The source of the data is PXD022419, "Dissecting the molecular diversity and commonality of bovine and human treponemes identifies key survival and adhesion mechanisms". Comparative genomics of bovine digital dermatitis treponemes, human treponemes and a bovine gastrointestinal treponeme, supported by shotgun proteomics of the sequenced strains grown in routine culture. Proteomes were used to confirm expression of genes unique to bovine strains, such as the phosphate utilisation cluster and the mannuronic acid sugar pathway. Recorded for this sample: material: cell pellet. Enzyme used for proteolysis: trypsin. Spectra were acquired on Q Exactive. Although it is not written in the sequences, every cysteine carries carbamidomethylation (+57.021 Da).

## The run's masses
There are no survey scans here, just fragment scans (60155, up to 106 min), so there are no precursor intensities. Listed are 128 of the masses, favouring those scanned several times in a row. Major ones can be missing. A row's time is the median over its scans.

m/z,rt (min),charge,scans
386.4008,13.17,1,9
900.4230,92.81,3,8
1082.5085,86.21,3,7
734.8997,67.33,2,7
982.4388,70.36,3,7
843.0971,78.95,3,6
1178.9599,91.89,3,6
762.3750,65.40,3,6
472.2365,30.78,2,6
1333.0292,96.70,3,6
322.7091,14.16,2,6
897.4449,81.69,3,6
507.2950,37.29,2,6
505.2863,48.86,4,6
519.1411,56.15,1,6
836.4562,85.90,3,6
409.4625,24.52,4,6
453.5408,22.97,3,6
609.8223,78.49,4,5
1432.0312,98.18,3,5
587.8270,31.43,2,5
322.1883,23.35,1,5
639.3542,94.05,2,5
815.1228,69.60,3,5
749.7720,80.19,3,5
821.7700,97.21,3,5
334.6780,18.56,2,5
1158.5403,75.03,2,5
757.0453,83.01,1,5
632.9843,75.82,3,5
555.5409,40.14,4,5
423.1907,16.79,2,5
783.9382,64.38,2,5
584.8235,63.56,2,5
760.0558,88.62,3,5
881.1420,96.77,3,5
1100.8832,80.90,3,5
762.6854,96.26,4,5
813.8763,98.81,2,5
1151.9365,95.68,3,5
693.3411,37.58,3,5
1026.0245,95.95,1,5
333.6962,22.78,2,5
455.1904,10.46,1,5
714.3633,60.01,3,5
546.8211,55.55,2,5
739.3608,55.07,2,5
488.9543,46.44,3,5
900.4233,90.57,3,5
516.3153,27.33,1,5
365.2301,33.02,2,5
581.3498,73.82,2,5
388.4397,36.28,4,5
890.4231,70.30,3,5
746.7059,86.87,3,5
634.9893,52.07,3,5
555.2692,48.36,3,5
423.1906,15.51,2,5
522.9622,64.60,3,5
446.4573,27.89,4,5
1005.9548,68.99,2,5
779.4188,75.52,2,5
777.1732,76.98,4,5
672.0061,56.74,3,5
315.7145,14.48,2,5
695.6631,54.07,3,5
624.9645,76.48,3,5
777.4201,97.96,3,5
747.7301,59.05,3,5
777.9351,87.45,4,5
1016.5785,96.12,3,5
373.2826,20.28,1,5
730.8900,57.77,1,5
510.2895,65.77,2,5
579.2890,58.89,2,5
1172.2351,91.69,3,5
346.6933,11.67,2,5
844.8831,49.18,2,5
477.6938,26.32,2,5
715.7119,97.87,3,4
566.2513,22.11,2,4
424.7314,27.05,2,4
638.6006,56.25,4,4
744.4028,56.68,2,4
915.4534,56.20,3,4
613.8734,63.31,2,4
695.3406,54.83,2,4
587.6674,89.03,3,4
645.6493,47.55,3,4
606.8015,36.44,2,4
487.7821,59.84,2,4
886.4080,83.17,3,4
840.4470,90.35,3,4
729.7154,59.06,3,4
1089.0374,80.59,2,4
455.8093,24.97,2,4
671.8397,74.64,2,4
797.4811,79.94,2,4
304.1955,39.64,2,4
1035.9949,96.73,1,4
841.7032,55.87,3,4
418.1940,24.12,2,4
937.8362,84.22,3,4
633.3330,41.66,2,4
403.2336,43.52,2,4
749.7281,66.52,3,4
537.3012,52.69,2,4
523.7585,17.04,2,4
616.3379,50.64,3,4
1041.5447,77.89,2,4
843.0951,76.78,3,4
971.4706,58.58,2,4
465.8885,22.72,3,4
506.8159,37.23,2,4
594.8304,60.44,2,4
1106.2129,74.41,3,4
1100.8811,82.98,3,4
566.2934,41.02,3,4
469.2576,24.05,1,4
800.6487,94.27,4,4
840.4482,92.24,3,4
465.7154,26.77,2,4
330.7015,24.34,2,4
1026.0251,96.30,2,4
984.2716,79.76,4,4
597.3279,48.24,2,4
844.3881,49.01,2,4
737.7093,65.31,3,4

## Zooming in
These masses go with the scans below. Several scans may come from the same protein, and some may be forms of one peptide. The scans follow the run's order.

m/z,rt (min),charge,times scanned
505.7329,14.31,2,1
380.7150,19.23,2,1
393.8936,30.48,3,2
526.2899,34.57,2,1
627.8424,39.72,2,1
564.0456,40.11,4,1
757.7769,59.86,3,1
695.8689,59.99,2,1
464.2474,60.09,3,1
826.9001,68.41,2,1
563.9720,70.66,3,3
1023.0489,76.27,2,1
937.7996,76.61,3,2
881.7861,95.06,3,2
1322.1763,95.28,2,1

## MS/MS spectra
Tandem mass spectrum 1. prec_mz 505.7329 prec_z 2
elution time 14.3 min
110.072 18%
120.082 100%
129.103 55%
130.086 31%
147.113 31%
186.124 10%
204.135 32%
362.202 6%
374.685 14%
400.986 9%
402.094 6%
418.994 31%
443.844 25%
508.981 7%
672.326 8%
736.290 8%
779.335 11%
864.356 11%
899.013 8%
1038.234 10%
Best hit: FDDRDSAGK (very likely)
From: Pyruvate, phosphate dikinase (FUT82_10535, A0AAE6IU69, Treponema phagedenis)
Explained peaks: 120.082 is imm(F); 129.103 is y1-H2O; 204.135 is y2; 130.086 is y1-NH3; 147.113 is y1; 374.685 is y7++; 864.356 is b8; 186.124 is y2-H2O; 736.290 is b6; 362.202 is y4

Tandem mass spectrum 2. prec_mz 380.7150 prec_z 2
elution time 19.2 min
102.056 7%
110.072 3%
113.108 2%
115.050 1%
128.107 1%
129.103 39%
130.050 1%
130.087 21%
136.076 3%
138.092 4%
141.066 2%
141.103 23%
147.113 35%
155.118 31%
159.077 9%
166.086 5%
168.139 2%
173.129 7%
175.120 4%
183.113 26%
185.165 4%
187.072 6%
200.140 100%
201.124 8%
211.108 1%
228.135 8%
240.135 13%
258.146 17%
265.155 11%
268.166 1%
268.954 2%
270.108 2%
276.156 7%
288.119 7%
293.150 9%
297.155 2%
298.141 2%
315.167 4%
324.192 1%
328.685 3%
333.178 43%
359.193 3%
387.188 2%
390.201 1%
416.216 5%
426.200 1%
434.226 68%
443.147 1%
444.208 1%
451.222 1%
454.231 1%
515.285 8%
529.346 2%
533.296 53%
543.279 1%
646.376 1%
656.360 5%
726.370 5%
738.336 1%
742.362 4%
Best hit: NIVTGEK (near certain)
From: Pyruvate, phosphate dikinase (FUT82_10535, A0AAE6IU69, Treponema phagedenis)
Explained peaks: 200.140 is a2; 434.226 is y4; 533.296 is y5; 333.178 is y3; 129.103 is y1-H2O; 147.113 is y1; 183.113 is int. VT-H2O; 130.087 is y1-NH3; 258.146 is y2-H2O; 159.077 is int. TG; 515.285 is y5-H2O; 201.124 is int. VT; 228.135 is b2; 276.156 is y2; 173.129 is int. VT-CO; 102.056 is imm(E); 288.119 is int. TGE; 187.072 is int. GE; 416.216 is y4-H2O; 315.167 is y3-H2O; 387.188 is int. VTGE; 141.066 is int. TG-H2O; 270.108 is int. TGE-H2O; 646.376 is y6; 211.108 is b2-NH3

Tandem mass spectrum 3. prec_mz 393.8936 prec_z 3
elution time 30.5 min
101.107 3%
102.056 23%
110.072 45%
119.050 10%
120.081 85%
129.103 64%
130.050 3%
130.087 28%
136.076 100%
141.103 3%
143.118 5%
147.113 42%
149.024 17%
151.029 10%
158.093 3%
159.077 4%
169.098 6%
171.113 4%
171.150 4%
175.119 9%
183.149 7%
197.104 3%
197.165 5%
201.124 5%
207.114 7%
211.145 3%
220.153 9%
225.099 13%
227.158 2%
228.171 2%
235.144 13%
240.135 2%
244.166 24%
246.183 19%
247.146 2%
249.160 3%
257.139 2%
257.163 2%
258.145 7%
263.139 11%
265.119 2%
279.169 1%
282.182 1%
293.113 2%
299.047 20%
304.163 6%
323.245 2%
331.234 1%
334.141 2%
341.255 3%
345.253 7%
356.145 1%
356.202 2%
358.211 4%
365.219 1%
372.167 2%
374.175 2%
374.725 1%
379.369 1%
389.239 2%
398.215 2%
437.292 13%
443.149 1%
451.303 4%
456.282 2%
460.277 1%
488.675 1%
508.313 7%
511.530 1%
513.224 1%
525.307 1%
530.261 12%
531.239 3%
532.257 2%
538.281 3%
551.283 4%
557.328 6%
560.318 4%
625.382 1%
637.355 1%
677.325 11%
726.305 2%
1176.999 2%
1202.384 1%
Best hit: KIVDSEYVVK (near certain)
From: Pyruvate, phosphate dikinase (FUT82_10535, A0AAE6IU69, Treponema phagedenis)
Explained peaks: 136.076 is imm(Y); 129.103 is y1-H2O; 147.113 is y1; 130.087 is y1-NH3; 102.056 is imm(E); 246.183 is y2; 508.313 is y4; 345.253 is y3; 341.255 is b3; 101.107 is a1; 323.245 is b3-H2O; 456.282 is b4; 637.355 is y5; 525.307 is b5-H2O
Apparently also in the isolation window: KVFIHPALEK, 3+, precursor 394.57. Ions: 228.171 is b2; 389.239 is y3; 460.277 is y4; 557.328 is y5; 625.382 is b5

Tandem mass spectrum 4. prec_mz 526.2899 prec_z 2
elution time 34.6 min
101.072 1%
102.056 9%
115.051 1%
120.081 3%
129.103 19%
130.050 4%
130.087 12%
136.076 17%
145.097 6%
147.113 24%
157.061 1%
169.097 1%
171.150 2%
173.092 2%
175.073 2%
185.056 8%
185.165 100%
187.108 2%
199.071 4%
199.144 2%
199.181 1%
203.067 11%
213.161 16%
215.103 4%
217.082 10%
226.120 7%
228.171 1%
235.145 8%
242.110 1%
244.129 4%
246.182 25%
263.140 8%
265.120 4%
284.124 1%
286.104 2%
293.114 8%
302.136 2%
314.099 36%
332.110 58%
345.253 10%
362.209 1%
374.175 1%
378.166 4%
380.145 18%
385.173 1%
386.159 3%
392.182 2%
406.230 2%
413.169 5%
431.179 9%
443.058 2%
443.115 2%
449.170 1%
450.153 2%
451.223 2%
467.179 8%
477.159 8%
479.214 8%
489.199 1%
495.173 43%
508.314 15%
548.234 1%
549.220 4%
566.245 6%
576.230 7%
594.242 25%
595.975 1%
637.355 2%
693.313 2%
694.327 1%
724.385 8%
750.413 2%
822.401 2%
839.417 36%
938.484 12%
Against scan 3, the neutral mass is about 128.09 Da lighter. The peaks in common include scan 3's y1, y2, y3, y4 and y5. Moved by the same mass: that scan's b3 to 213.161 (b2 here).
Best hit: IVDSEYVVK (near certain)
From: Pyruvate, phosphate dikinase (FUT82_10535, A0AAE6IU69, Treponema phagedenis)
Explained peaks: 185.165 is a2; 332.110 is int. DSE; 495.173 is int. DSEY; 314.099 is int. DSE-H2O; 839.417 is y7; 246.182 is y2; 147.113 is y1; 129.103 is y1-H2O; 380.145 is int. SEY; 136.076 is imm(Y); 213.161 is b2; 508.314 is y4; 938.484 is y8; 130.087 is y1-NH3; 203.067 is int. DS; 217.082 is int. SE; 345.253 is y3; 431.179 is int. VDSE; 102.056 is imm(E); 235.145 is int. YV-CO; 293.114 is int. EY; 185.056 is int. DS-H2O; 724.385 is y6; 263.140 is int. YV; 479.214 is int. SEYV; 215.103 is int. VD; 199.071 is int. SE-H2O; 265.120 is int. EY-CO; 637.355 is y5; 171.150 is int. VV-CO; 392.182 is int. EYV; 175.073 is int. DS-CO; 302.136 is int. VDS; 199.144 is int. VV; 187.108 is int. VD-CO; 374.175 is int. EYV-H2O; 284.124 is int. VDS-H2O; 228.171 is y2-H2O; 362.209 is int. YVV

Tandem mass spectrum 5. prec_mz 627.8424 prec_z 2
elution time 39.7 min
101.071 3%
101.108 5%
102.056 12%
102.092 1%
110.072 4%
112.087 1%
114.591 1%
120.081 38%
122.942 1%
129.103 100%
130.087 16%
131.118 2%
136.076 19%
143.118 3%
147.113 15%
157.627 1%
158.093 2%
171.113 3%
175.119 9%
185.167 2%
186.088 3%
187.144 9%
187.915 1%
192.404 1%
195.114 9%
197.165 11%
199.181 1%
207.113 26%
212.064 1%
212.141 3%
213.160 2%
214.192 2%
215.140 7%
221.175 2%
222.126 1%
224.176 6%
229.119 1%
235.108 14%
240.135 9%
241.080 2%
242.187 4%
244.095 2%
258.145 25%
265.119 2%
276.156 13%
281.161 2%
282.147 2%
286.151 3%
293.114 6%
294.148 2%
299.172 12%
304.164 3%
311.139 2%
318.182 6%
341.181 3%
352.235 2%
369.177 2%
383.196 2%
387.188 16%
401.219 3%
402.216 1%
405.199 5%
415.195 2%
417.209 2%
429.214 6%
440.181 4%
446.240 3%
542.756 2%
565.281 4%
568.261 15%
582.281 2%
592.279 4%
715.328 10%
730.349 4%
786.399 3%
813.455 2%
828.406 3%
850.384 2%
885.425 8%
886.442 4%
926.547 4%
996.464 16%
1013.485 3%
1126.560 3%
Best hit: KLQGLFYEEK (near certain)
From: Pyruvate, phosphate dikinase (FUT82_10535, A0AAE6IU69, Treponema phagedenis)
Explained peaks: 129.103 is y1-H2O; 120.081 is imm(F); 258.145 is y2-H2O; 136.076 is imm(Y); 387.188 is y3-H2O; 130.087 is y1-NH3; 996.464 is y8-NH3; 568.261 is y4; 147.113 is y1; 276.156 is y2; 102.056 is imm(E); 299.172 is int. LQG; 715.328 is y5; 885.425 is y7; 224.176 is b2-H2O; 318.182 is int. GLF; 101.108 is a1; 405.199 is y3; 242.187 is b2; 440.181 is int. FYE; 1126.560 is y9; 1013.485 is y8; 101.071 is imm(Q); 828.406 is y6; 446.240 is int. QGLF; 352.235 is b3-H2O; 214.192 is a2

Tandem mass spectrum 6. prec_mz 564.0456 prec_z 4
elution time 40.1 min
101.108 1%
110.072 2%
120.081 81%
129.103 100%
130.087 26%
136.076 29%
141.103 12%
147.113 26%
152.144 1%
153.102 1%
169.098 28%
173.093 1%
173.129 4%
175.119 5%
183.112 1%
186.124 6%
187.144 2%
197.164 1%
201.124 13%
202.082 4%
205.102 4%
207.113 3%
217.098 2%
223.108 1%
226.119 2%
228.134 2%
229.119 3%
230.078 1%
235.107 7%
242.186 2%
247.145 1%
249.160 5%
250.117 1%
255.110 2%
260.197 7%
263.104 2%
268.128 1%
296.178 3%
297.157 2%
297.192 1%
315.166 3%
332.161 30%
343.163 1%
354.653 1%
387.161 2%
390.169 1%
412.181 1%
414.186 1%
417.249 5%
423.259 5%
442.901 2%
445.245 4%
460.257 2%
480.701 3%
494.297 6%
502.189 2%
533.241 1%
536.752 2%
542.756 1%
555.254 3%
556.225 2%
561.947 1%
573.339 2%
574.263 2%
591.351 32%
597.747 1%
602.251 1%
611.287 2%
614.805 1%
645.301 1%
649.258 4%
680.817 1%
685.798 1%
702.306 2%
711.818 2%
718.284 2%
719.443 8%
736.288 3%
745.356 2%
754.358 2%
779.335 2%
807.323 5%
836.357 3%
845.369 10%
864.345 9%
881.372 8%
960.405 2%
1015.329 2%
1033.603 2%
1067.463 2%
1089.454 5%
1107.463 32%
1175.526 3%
Relative to scan 1, this peptide measures about 1242.70 Da heavier. Shared peaks include scan 1's b6, b8 and y1.
Best hit: FDDRDSAGKDINSIKPAYLK (near certain)
From: Pyruvate, phosphate dikinase (FUT82_10535, A0AAE6IU69, Treponema phagedenis)
Explained peaks: 129.103 is y1-H2O; 120.081 is imm(F); 591.351 is y5; 1107.463 is b10; 332.161 is int. PAY; 136.076 is imm(Y); 169.098 is int. PA; 147.113 is y1; 130.087 is y1-NH3; 201.124 is int. SI; 141.103 is int. PA-CO; 864.345 is b8; 719.443 is y6; 260.197 is y2; 235.107 is a2; 186.124 is int. GK; 494.297 is y4; 807.323 is b7; 1089.454 is b10-H2O; 423.259 is y3; 173.129 is int. SI-CO; 649.258 is b5; 445.245 is int. PAYL; 202.082 is int. NS; 296.178 is y5++; 315.166 is int. INS; 229.119 is int. DI; 736.288 is b6; 836.357 is a8; 263.104 is b2; 702.306 is b13-H2O++; 460.257 is int. KPAY; 779.335 is a7; 718.284 is b6-H2O; 387.161 is int. DDR; 297.157 is int. INS-H2O; 1033.603 is y9; 228.134 is int. IN; 242.186 is y2-H2O; 502.189 is int. DDRD; 101.108 is imm(K); 183.112 is int. SI-H2O; 297.192 is int. KPA; 343.163 is int. DIN

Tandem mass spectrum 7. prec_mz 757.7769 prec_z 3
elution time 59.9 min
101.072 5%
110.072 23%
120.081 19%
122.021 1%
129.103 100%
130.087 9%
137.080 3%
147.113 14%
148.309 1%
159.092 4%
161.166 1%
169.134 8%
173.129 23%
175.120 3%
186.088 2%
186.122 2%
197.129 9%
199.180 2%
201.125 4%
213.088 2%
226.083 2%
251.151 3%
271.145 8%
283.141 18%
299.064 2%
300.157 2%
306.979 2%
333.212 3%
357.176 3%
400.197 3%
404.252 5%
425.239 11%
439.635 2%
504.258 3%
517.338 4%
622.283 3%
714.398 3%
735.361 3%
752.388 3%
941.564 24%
Best hit: TVKPGQLNEILHPVIDIASVK (very likely)
From: Pyruvate, phosphate dikinase (FUT82_10535, A0AAE6IU69, Treponema phagedenis)
Explained peaks: 129.103 is y1-H2O; 941.564 is y9; 173.129 is a2; 110.072 is imm(H); 283.141 is int. PGQ; 147.113 is y1; 425.239 is int. PVID; 130.087 is y1-NH3; 404.252 is y4; 101.072 is imm(Q); 201.125 is b2; 517.338 is y5; 714.398 is b13++; 357.176 is int. LNE; 333.212 is y3; 300.157 is int. DIA

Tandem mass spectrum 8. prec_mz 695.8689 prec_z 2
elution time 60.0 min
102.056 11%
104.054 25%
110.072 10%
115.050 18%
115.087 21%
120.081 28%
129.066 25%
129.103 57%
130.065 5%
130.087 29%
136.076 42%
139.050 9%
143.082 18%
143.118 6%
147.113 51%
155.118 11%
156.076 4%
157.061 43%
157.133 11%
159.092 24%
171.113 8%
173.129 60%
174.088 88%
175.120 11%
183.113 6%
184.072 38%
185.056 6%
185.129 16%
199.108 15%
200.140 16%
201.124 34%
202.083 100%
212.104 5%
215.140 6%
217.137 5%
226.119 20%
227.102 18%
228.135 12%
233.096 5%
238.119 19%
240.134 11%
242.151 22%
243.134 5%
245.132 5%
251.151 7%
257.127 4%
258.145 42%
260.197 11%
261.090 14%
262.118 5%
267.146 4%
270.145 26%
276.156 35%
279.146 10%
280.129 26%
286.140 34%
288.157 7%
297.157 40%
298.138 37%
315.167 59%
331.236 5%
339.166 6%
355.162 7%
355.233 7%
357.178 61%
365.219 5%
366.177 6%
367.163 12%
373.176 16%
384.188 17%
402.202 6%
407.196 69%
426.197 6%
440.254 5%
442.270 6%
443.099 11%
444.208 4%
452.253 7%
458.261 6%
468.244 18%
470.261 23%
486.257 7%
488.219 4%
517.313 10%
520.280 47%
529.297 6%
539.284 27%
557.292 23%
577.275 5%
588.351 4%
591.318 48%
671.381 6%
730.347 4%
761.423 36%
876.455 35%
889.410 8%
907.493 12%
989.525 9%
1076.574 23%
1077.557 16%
Best hit: NSLSLDGIAIMEK (near certain)
From: Pyruvate, phosphate dikinase (FUT82_10535, A0AAE6IU69, Treponema phagedenis)
Explained peaks: 202.083 is b2; 174.088 is a2; 407.196 is y3; 357.178 is int. DGIA; 173.129 is int. SL-CO; 315.167 is b3; 129.103 is y1-H2O; 147.113 is y1; 591.318 is y5; 520.280 is y4; 258.145 is y2-H2O; 297.157 is b3-H2O; 184.072 is b2-H2O; 298.138 is b3-NH3; 761.423 is y7; 876.455 is y8; 276.156 is y2; 286.140 is int. LDG; 201.124 is int. SL; 130.087 is y1-NH3; 270.145 is int. SLS-H2O; 104.054 is imm(M); 1076.574 is y10; 242.151 is int. GIA; 384.188 is b4-H2O; 185.129 is int. IA; 373.176 is int. SLDG; 261.090 is int. ME; 157.133 is int. IA-CO; 102.056 is imm(E); 989.525 is y9; 171.113 is int. GI; 288.157 is int. SLS; 355.233 is int. GIAI; 185.056 is b2-NH3; 183.113 is int. SL-H2O; 402.202 is b4; 143.118 is int. GI-CO; 245.132 is int. IM; 217.137 is int. IM-CO; 233.096 is int. ME-CO

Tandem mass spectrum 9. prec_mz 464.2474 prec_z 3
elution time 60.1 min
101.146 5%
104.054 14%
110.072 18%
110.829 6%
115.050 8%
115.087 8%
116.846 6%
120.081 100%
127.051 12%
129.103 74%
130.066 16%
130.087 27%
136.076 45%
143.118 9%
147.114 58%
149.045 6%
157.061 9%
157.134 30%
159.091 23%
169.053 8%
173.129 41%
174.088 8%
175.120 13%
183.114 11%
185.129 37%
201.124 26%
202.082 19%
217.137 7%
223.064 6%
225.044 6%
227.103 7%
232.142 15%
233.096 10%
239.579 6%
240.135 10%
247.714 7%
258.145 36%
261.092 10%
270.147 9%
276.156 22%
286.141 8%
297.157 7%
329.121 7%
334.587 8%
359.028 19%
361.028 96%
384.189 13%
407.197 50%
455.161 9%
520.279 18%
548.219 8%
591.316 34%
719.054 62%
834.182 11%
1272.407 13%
The same neutral mass as scan 8, in a different charge state and at about the same time. Shared peaks include scan 8's b2, y1, y2, y3, y4 and y5.
Best hit: NSLSLDGIAIMEK (near certain)
From: Pyruvate, phosphate dikinase (FUT82_10535, A0AAE6IU69, Treponema phagedenis)
Explained peaks: 129.103 is y1-H2O; 147.114 is y1; 407.197 is y3; 258.145 is y2-H2O; 591.316 is y5; 130.087 is y1-NH3; 276.156 is y2; 202.082 is b2; 520.279 is y4; 130.066 is y2-NH3++; 104.054 is imm(M); 384.189 is b4-H2O; 286.141 is int. LDG; 174.088 is a2; 297.157 is b3-H2O

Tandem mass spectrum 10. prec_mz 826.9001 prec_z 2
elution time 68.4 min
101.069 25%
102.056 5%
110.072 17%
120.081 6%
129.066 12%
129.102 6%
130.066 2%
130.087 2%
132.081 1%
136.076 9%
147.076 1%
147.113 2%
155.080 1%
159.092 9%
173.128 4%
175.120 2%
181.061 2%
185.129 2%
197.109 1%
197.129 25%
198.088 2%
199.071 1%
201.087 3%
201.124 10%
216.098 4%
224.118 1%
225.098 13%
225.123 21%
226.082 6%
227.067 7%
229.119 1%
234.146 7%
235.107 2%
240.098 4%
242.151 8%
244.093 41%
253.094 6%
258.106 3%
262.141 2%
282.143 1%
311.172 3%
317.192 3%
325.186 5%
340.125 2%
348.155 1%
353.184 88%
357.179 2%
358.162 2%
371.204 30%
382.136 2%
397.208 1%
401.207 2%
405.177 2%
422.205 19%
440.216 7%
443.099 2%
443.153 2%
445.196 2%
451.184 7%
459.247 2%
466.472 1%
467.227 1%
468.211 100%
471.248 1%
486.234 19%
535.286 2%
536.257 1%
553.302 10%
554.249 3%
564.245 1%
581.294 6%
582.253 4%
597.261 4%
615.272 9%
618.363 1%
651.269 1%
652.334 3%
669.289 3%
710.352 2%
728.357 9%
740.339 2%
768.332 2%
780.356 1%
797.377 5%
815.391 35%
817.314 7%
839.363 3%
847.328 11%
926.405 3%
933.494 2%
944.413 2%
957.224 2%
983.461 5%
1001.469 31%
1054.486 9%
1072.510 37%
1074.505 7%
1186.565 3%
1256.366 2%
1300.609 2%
Best hit: (-17.03)-QLQDIAWSLEDHSK (near certain)
From: Pyruvate, phosphate dikinase (FUT82_10535, A0AAE6IU69, Treponema phagedenis)
Explained peaks: 468.211 is b4; 353.184 is b3; 244.093 is int. QD; 1072.510 is y9; 815.391 is y7; 1001.469 is y8; 371.204 is y3; 197.129 is a2; 225.123 is b2; 486.234 is y4; 110.072 is imm(H); 225.098 is int. HS; 553.302 is a5; 201.124 is int. SL; 159.092 is imm(W); 615.272 is y5; 728.357 is y6; 1054.486 is y9-H2O; 242.151 is int. LQ; 234.146 is y2; 440.216 is a4; 451.184 is b4-NH3; 581.294 is b5; 129.102 is y1-H2O; 253.094 is int. DH; 102.056 is imm(E); 325.186 is a3; 797.377 is y7-H2O; 983.461 is y8-H2O; 597.261 is y5-H2O; 216.098 is int. QD-CO; 173.128 is int. SL-CO; 652.334 is b6; 147.113 is y1; 130.087 is y1-NH3; 445.196 is int. SLED; 1300.609 is y11; 358.162 is int. LED; 382.136 is int. EDH; 340.125 is int. DHS; 185.129 is int. IA; 710.352 is y6-H2O; 357.179 is int. LQD; 229.119 is int. DI

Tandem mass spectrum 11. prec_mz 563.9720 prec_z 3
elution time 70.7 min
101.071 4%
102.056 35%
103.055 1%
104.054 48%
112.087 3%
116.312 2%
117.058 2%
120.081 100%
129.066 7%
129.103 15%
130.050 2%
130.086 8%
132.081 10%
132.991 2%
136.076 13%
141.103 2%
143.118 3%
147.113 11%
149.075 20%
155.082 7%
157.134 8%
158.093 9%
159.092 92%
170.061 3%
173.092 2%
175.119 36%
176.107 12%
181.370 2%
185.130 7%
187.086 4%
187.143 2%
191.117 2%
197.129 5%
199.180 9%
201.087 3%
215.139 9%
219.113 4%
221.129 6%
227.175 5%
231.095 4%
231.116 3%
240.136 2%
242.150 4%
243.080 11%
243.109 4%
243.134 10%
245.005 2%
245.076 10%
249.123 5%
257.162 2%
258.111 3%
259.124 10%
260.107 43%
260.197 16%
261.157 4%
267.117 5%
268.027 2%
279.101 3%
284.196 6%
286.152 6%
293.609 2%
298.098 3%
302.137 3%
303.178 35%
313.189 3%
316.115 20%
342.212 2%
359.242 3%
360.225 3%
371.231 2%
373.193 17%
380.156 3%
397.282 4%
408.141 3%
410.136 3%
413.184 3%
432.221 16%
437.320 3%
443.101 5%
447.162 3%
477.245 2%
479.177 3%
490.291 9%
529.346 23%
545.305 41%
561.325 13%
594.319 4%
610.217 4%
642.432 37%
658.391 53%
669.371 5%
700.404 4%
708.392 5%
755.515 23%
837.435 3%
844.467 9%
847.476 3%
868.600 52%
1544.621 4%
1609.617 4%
Best hit: FTIEAGNLWLIEQR (near certain)
From: Pyruvate, phosphate dikinase (FUT82_10535, A0AAE6IU69, Treponema phagedenis)
Explained peaks: 120.081 is imm(F); 159.092 is imm(W); 658.391 is y5; 545.305 is y4; 175.119 is y1; 102.056 is imm(E); 303.178 is y2; 432.221 is y3; 158.093 is y1-NH3; 844.467 is y6; 286.152 is y2-NH3; 221.129 is a2; 249.123 is b2; 243.109 is int. AGN; 101.071 is imm(Q); 231.116 is b2-H2O; 112.087 is imm(R-NH3); 258.111 is int. EAG
Apparently also in the isolation window: MQLLLGILAR, 2+, precursor 564.35. Ions: 260.107 is b2; 359.242 is y3; 373.193 is b3; 529.346 is y5; 642.432 is y6; 755.515 is y7; 868.600 is y8

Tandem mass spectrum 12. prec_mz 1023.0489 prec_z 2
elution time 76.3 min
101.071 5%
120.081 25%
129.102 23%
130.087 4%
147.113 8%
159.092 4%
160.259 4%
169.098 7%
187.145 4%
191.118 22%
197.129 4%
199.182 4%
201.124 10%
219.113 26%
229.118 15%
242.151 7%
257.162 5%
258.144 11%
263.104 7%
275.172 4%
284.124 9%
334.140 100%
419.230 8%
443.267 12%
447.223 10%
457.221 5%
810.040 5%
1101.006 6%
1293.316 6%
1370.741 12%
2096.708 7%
Best hit: AFDLIDPALKEIDESLQK (very likely)
From: Pyruvate, phosphate dikinase (FUT82_10535, A0AAE6IU69, Treponema phagedenis)
Explained peaks: 334.140 is b3; 219.113 is b2; 120.081 is imm(F); 129.102 is y1-H2O; 191.118 is a2; 229.118 is int. DL; 1370.741 is y12; 258.144 is y2-NH3; 201.124 is int. SL; 447.223 is b4; 284.124 is int. DPA; 147.113 is y1; 419.230 is a4; 169.098 is int. PA; 242.151 is int. LQ; 263.104 is int. FD; 257.162 is y2-H2O; 101.071 is imm(Q); 130.087 is y1-NH3; 275.172 is y2

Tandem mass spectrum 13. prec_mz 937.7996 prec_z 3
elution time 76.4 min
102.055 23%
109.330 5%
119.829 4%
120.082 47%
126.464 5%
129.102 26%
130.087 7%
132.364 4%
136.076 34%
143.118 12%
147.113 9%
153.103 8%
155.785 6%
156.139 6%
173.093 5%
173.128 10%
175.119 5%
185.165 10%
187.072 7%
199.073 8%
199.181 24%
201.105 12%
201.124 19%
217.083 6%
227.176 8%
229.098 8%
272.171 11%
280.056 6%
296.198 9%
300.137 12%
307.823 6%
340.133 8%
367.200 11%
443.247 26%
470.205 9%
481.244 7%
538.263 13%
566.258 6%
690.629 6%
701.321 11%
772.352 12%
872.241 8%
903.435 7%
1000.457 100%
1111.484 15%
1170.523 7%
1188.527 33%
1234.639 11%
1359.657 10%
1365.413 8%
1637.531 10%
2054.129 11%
Best hit: LLSLEDDSEGEVALVIQPMAYGNYGK (very likely)
From: Pyruvate, phosphate dikinase (FUT82_10535, A0AAE6IU69, Treponema phagedenis)
Explained peaks: 1000.457 is y9; 136.076 is imm(Y); 1188.527 is b11; 129.102 is y1-H2O; 199.181 is a2; 102.055 is imm(E); 201.124 is int. LS; 1111.484 is y10-NH3; 538.263 is y5; 300.137 is int. PMA; 701.321 is y6; 367.200 is y3; 173.128 is int. LS-CO; 296.198 is b3-H2O; 147.113 is y1; 227.176 is b2; 199.073 is int. SE-H2O; 1170.523 is b11-H2O; 187.072 is int. EG; 481.244 is y4; 130.087 is y1-NH3; 217.083 is int. SE

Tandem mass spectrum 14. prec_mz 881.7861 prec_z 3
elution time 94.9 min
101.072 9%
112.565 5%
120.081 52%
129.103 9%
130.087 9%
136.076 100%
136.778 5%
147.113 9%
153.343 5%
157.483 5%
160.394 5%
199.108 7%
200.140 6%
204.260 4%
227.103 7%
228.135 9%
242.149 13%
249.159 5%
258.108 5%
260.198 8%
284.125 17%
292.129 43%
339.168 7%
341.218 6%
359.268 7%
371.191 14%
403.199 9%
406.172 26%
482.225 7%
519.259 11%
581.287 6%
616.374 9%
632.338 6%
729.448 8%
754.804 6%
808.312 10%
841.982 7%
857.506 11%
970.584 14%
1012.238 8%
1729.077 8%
Best hit: YQNLLPEGFFDDAYIQLEQVLK (near certain)
From: Pyruvate, phosphate dikinase (FUT82_10535, A0AAE6IU69, Treponema phagedenis)
Explained peaks: 136.076 is imm(Y); 120.081 is imm(F); 292.129 is b2; 406.172 is b3; 284.125 is int. PEG; 970.584 is y8; 371.191 is int. QLE; 242.149 is int. IQ; 857.506 is y7; 519.259 is b4; 228.135 is int. NL; 147.113 is y1; 101.072 is imm(Q); 616.374 is y5; 130.087 is y1-NH3; 129.103 is y1-H2O; 729.448 is y6; 260.198 is y2; 359.268 is y3; 199.108 is int. PE-CO; 227.103 is int. PE; 200.140 is int. NL-CO; 632.338 is b5; 341.218 is int. NLL; 258.108 is int. EQ

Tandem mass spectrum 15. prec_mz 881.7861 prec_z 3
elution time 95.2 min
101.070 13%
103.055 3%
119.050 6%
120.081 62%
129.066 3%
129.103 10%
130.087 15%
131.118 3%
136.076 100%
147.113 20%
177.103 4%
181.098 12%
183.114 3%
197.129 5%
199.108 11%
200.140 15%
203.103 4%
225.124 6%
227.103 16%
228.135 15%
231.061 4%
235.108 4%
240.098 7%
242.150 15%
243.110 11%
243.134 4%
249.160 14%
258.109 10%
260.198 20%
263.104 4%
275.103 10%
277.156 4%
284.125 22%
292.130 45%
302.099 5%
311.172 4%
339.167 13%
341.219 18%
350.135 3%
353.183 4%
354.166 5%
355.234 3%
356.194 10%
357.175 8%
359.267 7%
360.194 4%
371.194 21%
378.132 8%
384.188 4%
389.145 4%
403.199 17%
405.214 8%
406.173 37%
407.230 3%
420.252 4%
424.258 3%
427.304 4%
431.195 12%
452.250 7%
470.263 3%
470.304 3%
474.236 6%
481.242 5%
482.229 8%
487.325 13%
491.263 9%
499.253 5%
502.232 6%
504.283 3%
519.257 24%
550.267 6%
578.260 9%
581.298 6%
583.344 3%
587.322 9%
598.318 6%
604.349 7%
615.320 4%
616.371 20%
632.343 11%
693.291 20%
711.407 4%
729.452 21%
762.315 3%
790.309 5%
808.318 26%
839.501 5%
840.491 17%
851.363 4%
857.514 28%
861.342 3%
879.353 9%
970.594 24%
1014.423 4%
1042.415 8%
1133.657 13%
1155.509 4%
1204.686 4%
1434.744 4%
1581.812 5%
The same precursor as scan 14 and at about the same time. The peaks in common include scan 14's b5, y1, y2, y3, y5, y6, y7 and y8.
Best hit: YQNLLPEGFFDDAYIQLEQVLK (near certain)
From: Pyruvate, phosphate dikinase (FUT82_10535, A0AAE6IU69, Treponema phagedenis)
Explained peaks: 136.076 is imm(Y); 120.081 is imm(F); 292.130 is b2; 406.173 is b3; 857.514 is y7; 519.257 is b4; 970.594 is y8; 284.125 is int. PEG; 371.194 is int. QLE; 729.452 is y6; 616.371 is y5; 147.113 is y1; 693.291 is int. PEGFFD; 260.198 is y2; 341.219 is int. NLL; 840.491 is y7-NH3; 227.103 is int. PE; 228.135 is int. NL; 200.140 is int. NL-CO; 242.150 is int. IQ; 130.087 is y1-NH3; 249.160 is int. YI-CO; 101.070 is imm(Q); 487.325 is y4; 1133.657 is y9; 339.167 is int. EQV-H2O; 431.195 is int. PEGF; 243.110 is int. QN; 199.108 is int. PE-CO; 632.343 is b5; 356.194 is int. QNL; 129.103 is y1-H2O; 275.103 is b2-NH3; 258.109 is int. EQ; 491.263 is a4; 578.260 is int. PEGFF; 378.132 is int. FDD; 405.214 is int. YIQ; 357.175 is int. EQV; 359.267 is y3; 240.098 is int. EQ-H2O; 604.349 is a5; 502.232 is b4-NH3; 225.124 is int. LE-H2O; 302.099 is int. DDA; 1581.812 is y13; 839.501 is y7-H2O; 499.253 is int. QLEQ; 615.320 is b5-NH3; 263.104 is int. FD; 420.252 is y7-H2O++; 1204.686 is y10; 235.108 is int. AY; 243.134 is int. LE; 389.145 is b3-NH3; 231.061 is int. DD; 1434.744 is y12; 353.183 is int. QLE-H2O; 277.156 is int. YI; 355.234 is int. IQL; 350.135 is int. DAY; 470.263 is int. LEQV

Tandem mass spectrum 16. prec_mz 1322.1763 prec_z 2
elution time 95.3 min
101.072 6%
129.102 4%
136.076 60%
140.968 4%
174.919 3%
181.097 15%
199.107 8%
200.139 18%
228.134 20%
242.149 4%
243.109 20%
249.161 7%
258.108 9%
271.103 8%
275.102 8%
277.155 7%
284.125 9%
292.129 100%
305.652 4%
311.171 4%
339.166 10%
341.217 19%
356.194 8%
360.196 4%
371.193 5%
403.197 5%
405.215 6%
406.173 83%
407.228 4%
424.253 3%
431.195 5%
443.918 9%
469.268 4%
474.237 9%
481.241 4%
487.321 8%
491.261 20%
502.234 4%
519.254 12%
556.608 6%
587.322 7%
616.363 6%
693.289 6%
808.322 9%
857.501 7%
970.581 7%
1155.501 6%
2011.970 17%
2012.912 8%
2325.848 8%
Same neutral mass as scan 14, in a different charge state and at about the same time. Recurring here: that scan's b2, b3, b4, y5, y7 and y8.
Best hit: YQNLLPEGFFDDAYIQLEQVLK (very likely)
From: Pyruvate, phosphate dikinase (FUT82_10535, A0AAE6IU69, Treponema phagedenis)
Explained peaks: 292.129 is b2; 406.173 is b3; 136.076 is imm(Y); 228.134 is int. NL; 243.109 is int. QN; 491.261 is a4; 341.217 is int. NLL; 200.139 is int. NL-CO; 2011.970 is y17; 519.254 is b4; 258.108 is int. EQ; 284.125 is int. PEG; 487.321 is y4; 275.102 is b2-NH3; 356.194 is int. QNL; 857.501 is y7; 277.155 is int. YI; 970.581 is y8; 616.363 is y5; 101.072 is imm(Q); 371.193 is int. QLE; 502.234 is b4-NH3; 129.102 is y1-H2O; 242.149 is int. IQ

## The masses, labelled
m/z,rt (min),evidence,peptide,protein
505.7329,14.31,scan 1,FDDRDSAGK,"Pyruvate, phosphate dikinase (A0AAE6IU69)"
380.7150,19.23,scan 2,NIVTGEK,"Pyruvate, phosphate dikinase (A0AAE6IU69)"
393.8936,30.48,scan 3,KIVDSEYVVK,"Pyruvate, phosphate dikinase (A0AAE6IU69)"
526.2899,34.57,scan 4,IVDSEYVVK,"Pyruvate, phosphate dikinase (A0AAE6IU69)"
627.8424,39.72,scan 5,KLQGLFYEEK,"Pyruvate, phosphate dikinase (A0AAE6IU69)"
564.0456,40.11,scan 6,FDDRDSAGKDINSIKPAYLK,"Pyruvate, phosphate dikinase (A0AAE6IU69)"
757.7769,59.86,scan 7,TVKPGQLNEILHPVIDIASVK,"Pyruvate, phosphate dikinase (A0AAE6IU69)"
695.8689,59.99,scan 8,NSLSLDGIAIMEK,"Pyruvate, phosphate dikinase (A0AAE6IU69)"
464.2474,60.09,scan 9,NSLSLDGIAIMEK,"Pyruvate, phosphate dikinase (A0AAE6IU69)"
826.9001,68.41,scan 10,(-17.03)-QLQDIAWSLEDHSK,"Pyruvate, phosphate dikinase (A0AAE6IU69)"
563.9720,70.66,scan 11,FTIEAGNLWLIEQR,"Pyruvate, phosphate dikinase (A0AAE6IU69)"
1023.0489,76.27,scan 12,AFDLIDPALKEIDESLQK,"Pyruvate, phosphate dikinase (A0AAE6IU69)"
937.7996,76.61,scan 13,LLSLEDDSEGEVALVIQPMAYGNYGK,"Pyruvate, phosphate dikinase (A0AAE6IU69)"
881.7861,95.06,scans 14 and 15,YQNLLPEGFFDDAYIQLEQVLK,"Pyruvate, phosphate dikinase (A0AAE6IU69)"
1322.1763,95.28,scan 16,YQNLLPEGFFDDAYIQLEQVLK,"Pyruvate, phosphate dikinase (A0AAE6IU69)"

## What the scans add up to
- Scans 1, 2, 3, 4, 5, 6, 7, 8, 9, 10, 11, 12, 13, 14, 15 and 16: 13 peptides of Pyruvate, phosphate dikinase (FUT82_10535, A0AAE6IU69, Treponema phagedenis). These scans cover residues 154-206, 211-236, 247-297, 304-317 and 338-368 of its 912 residues.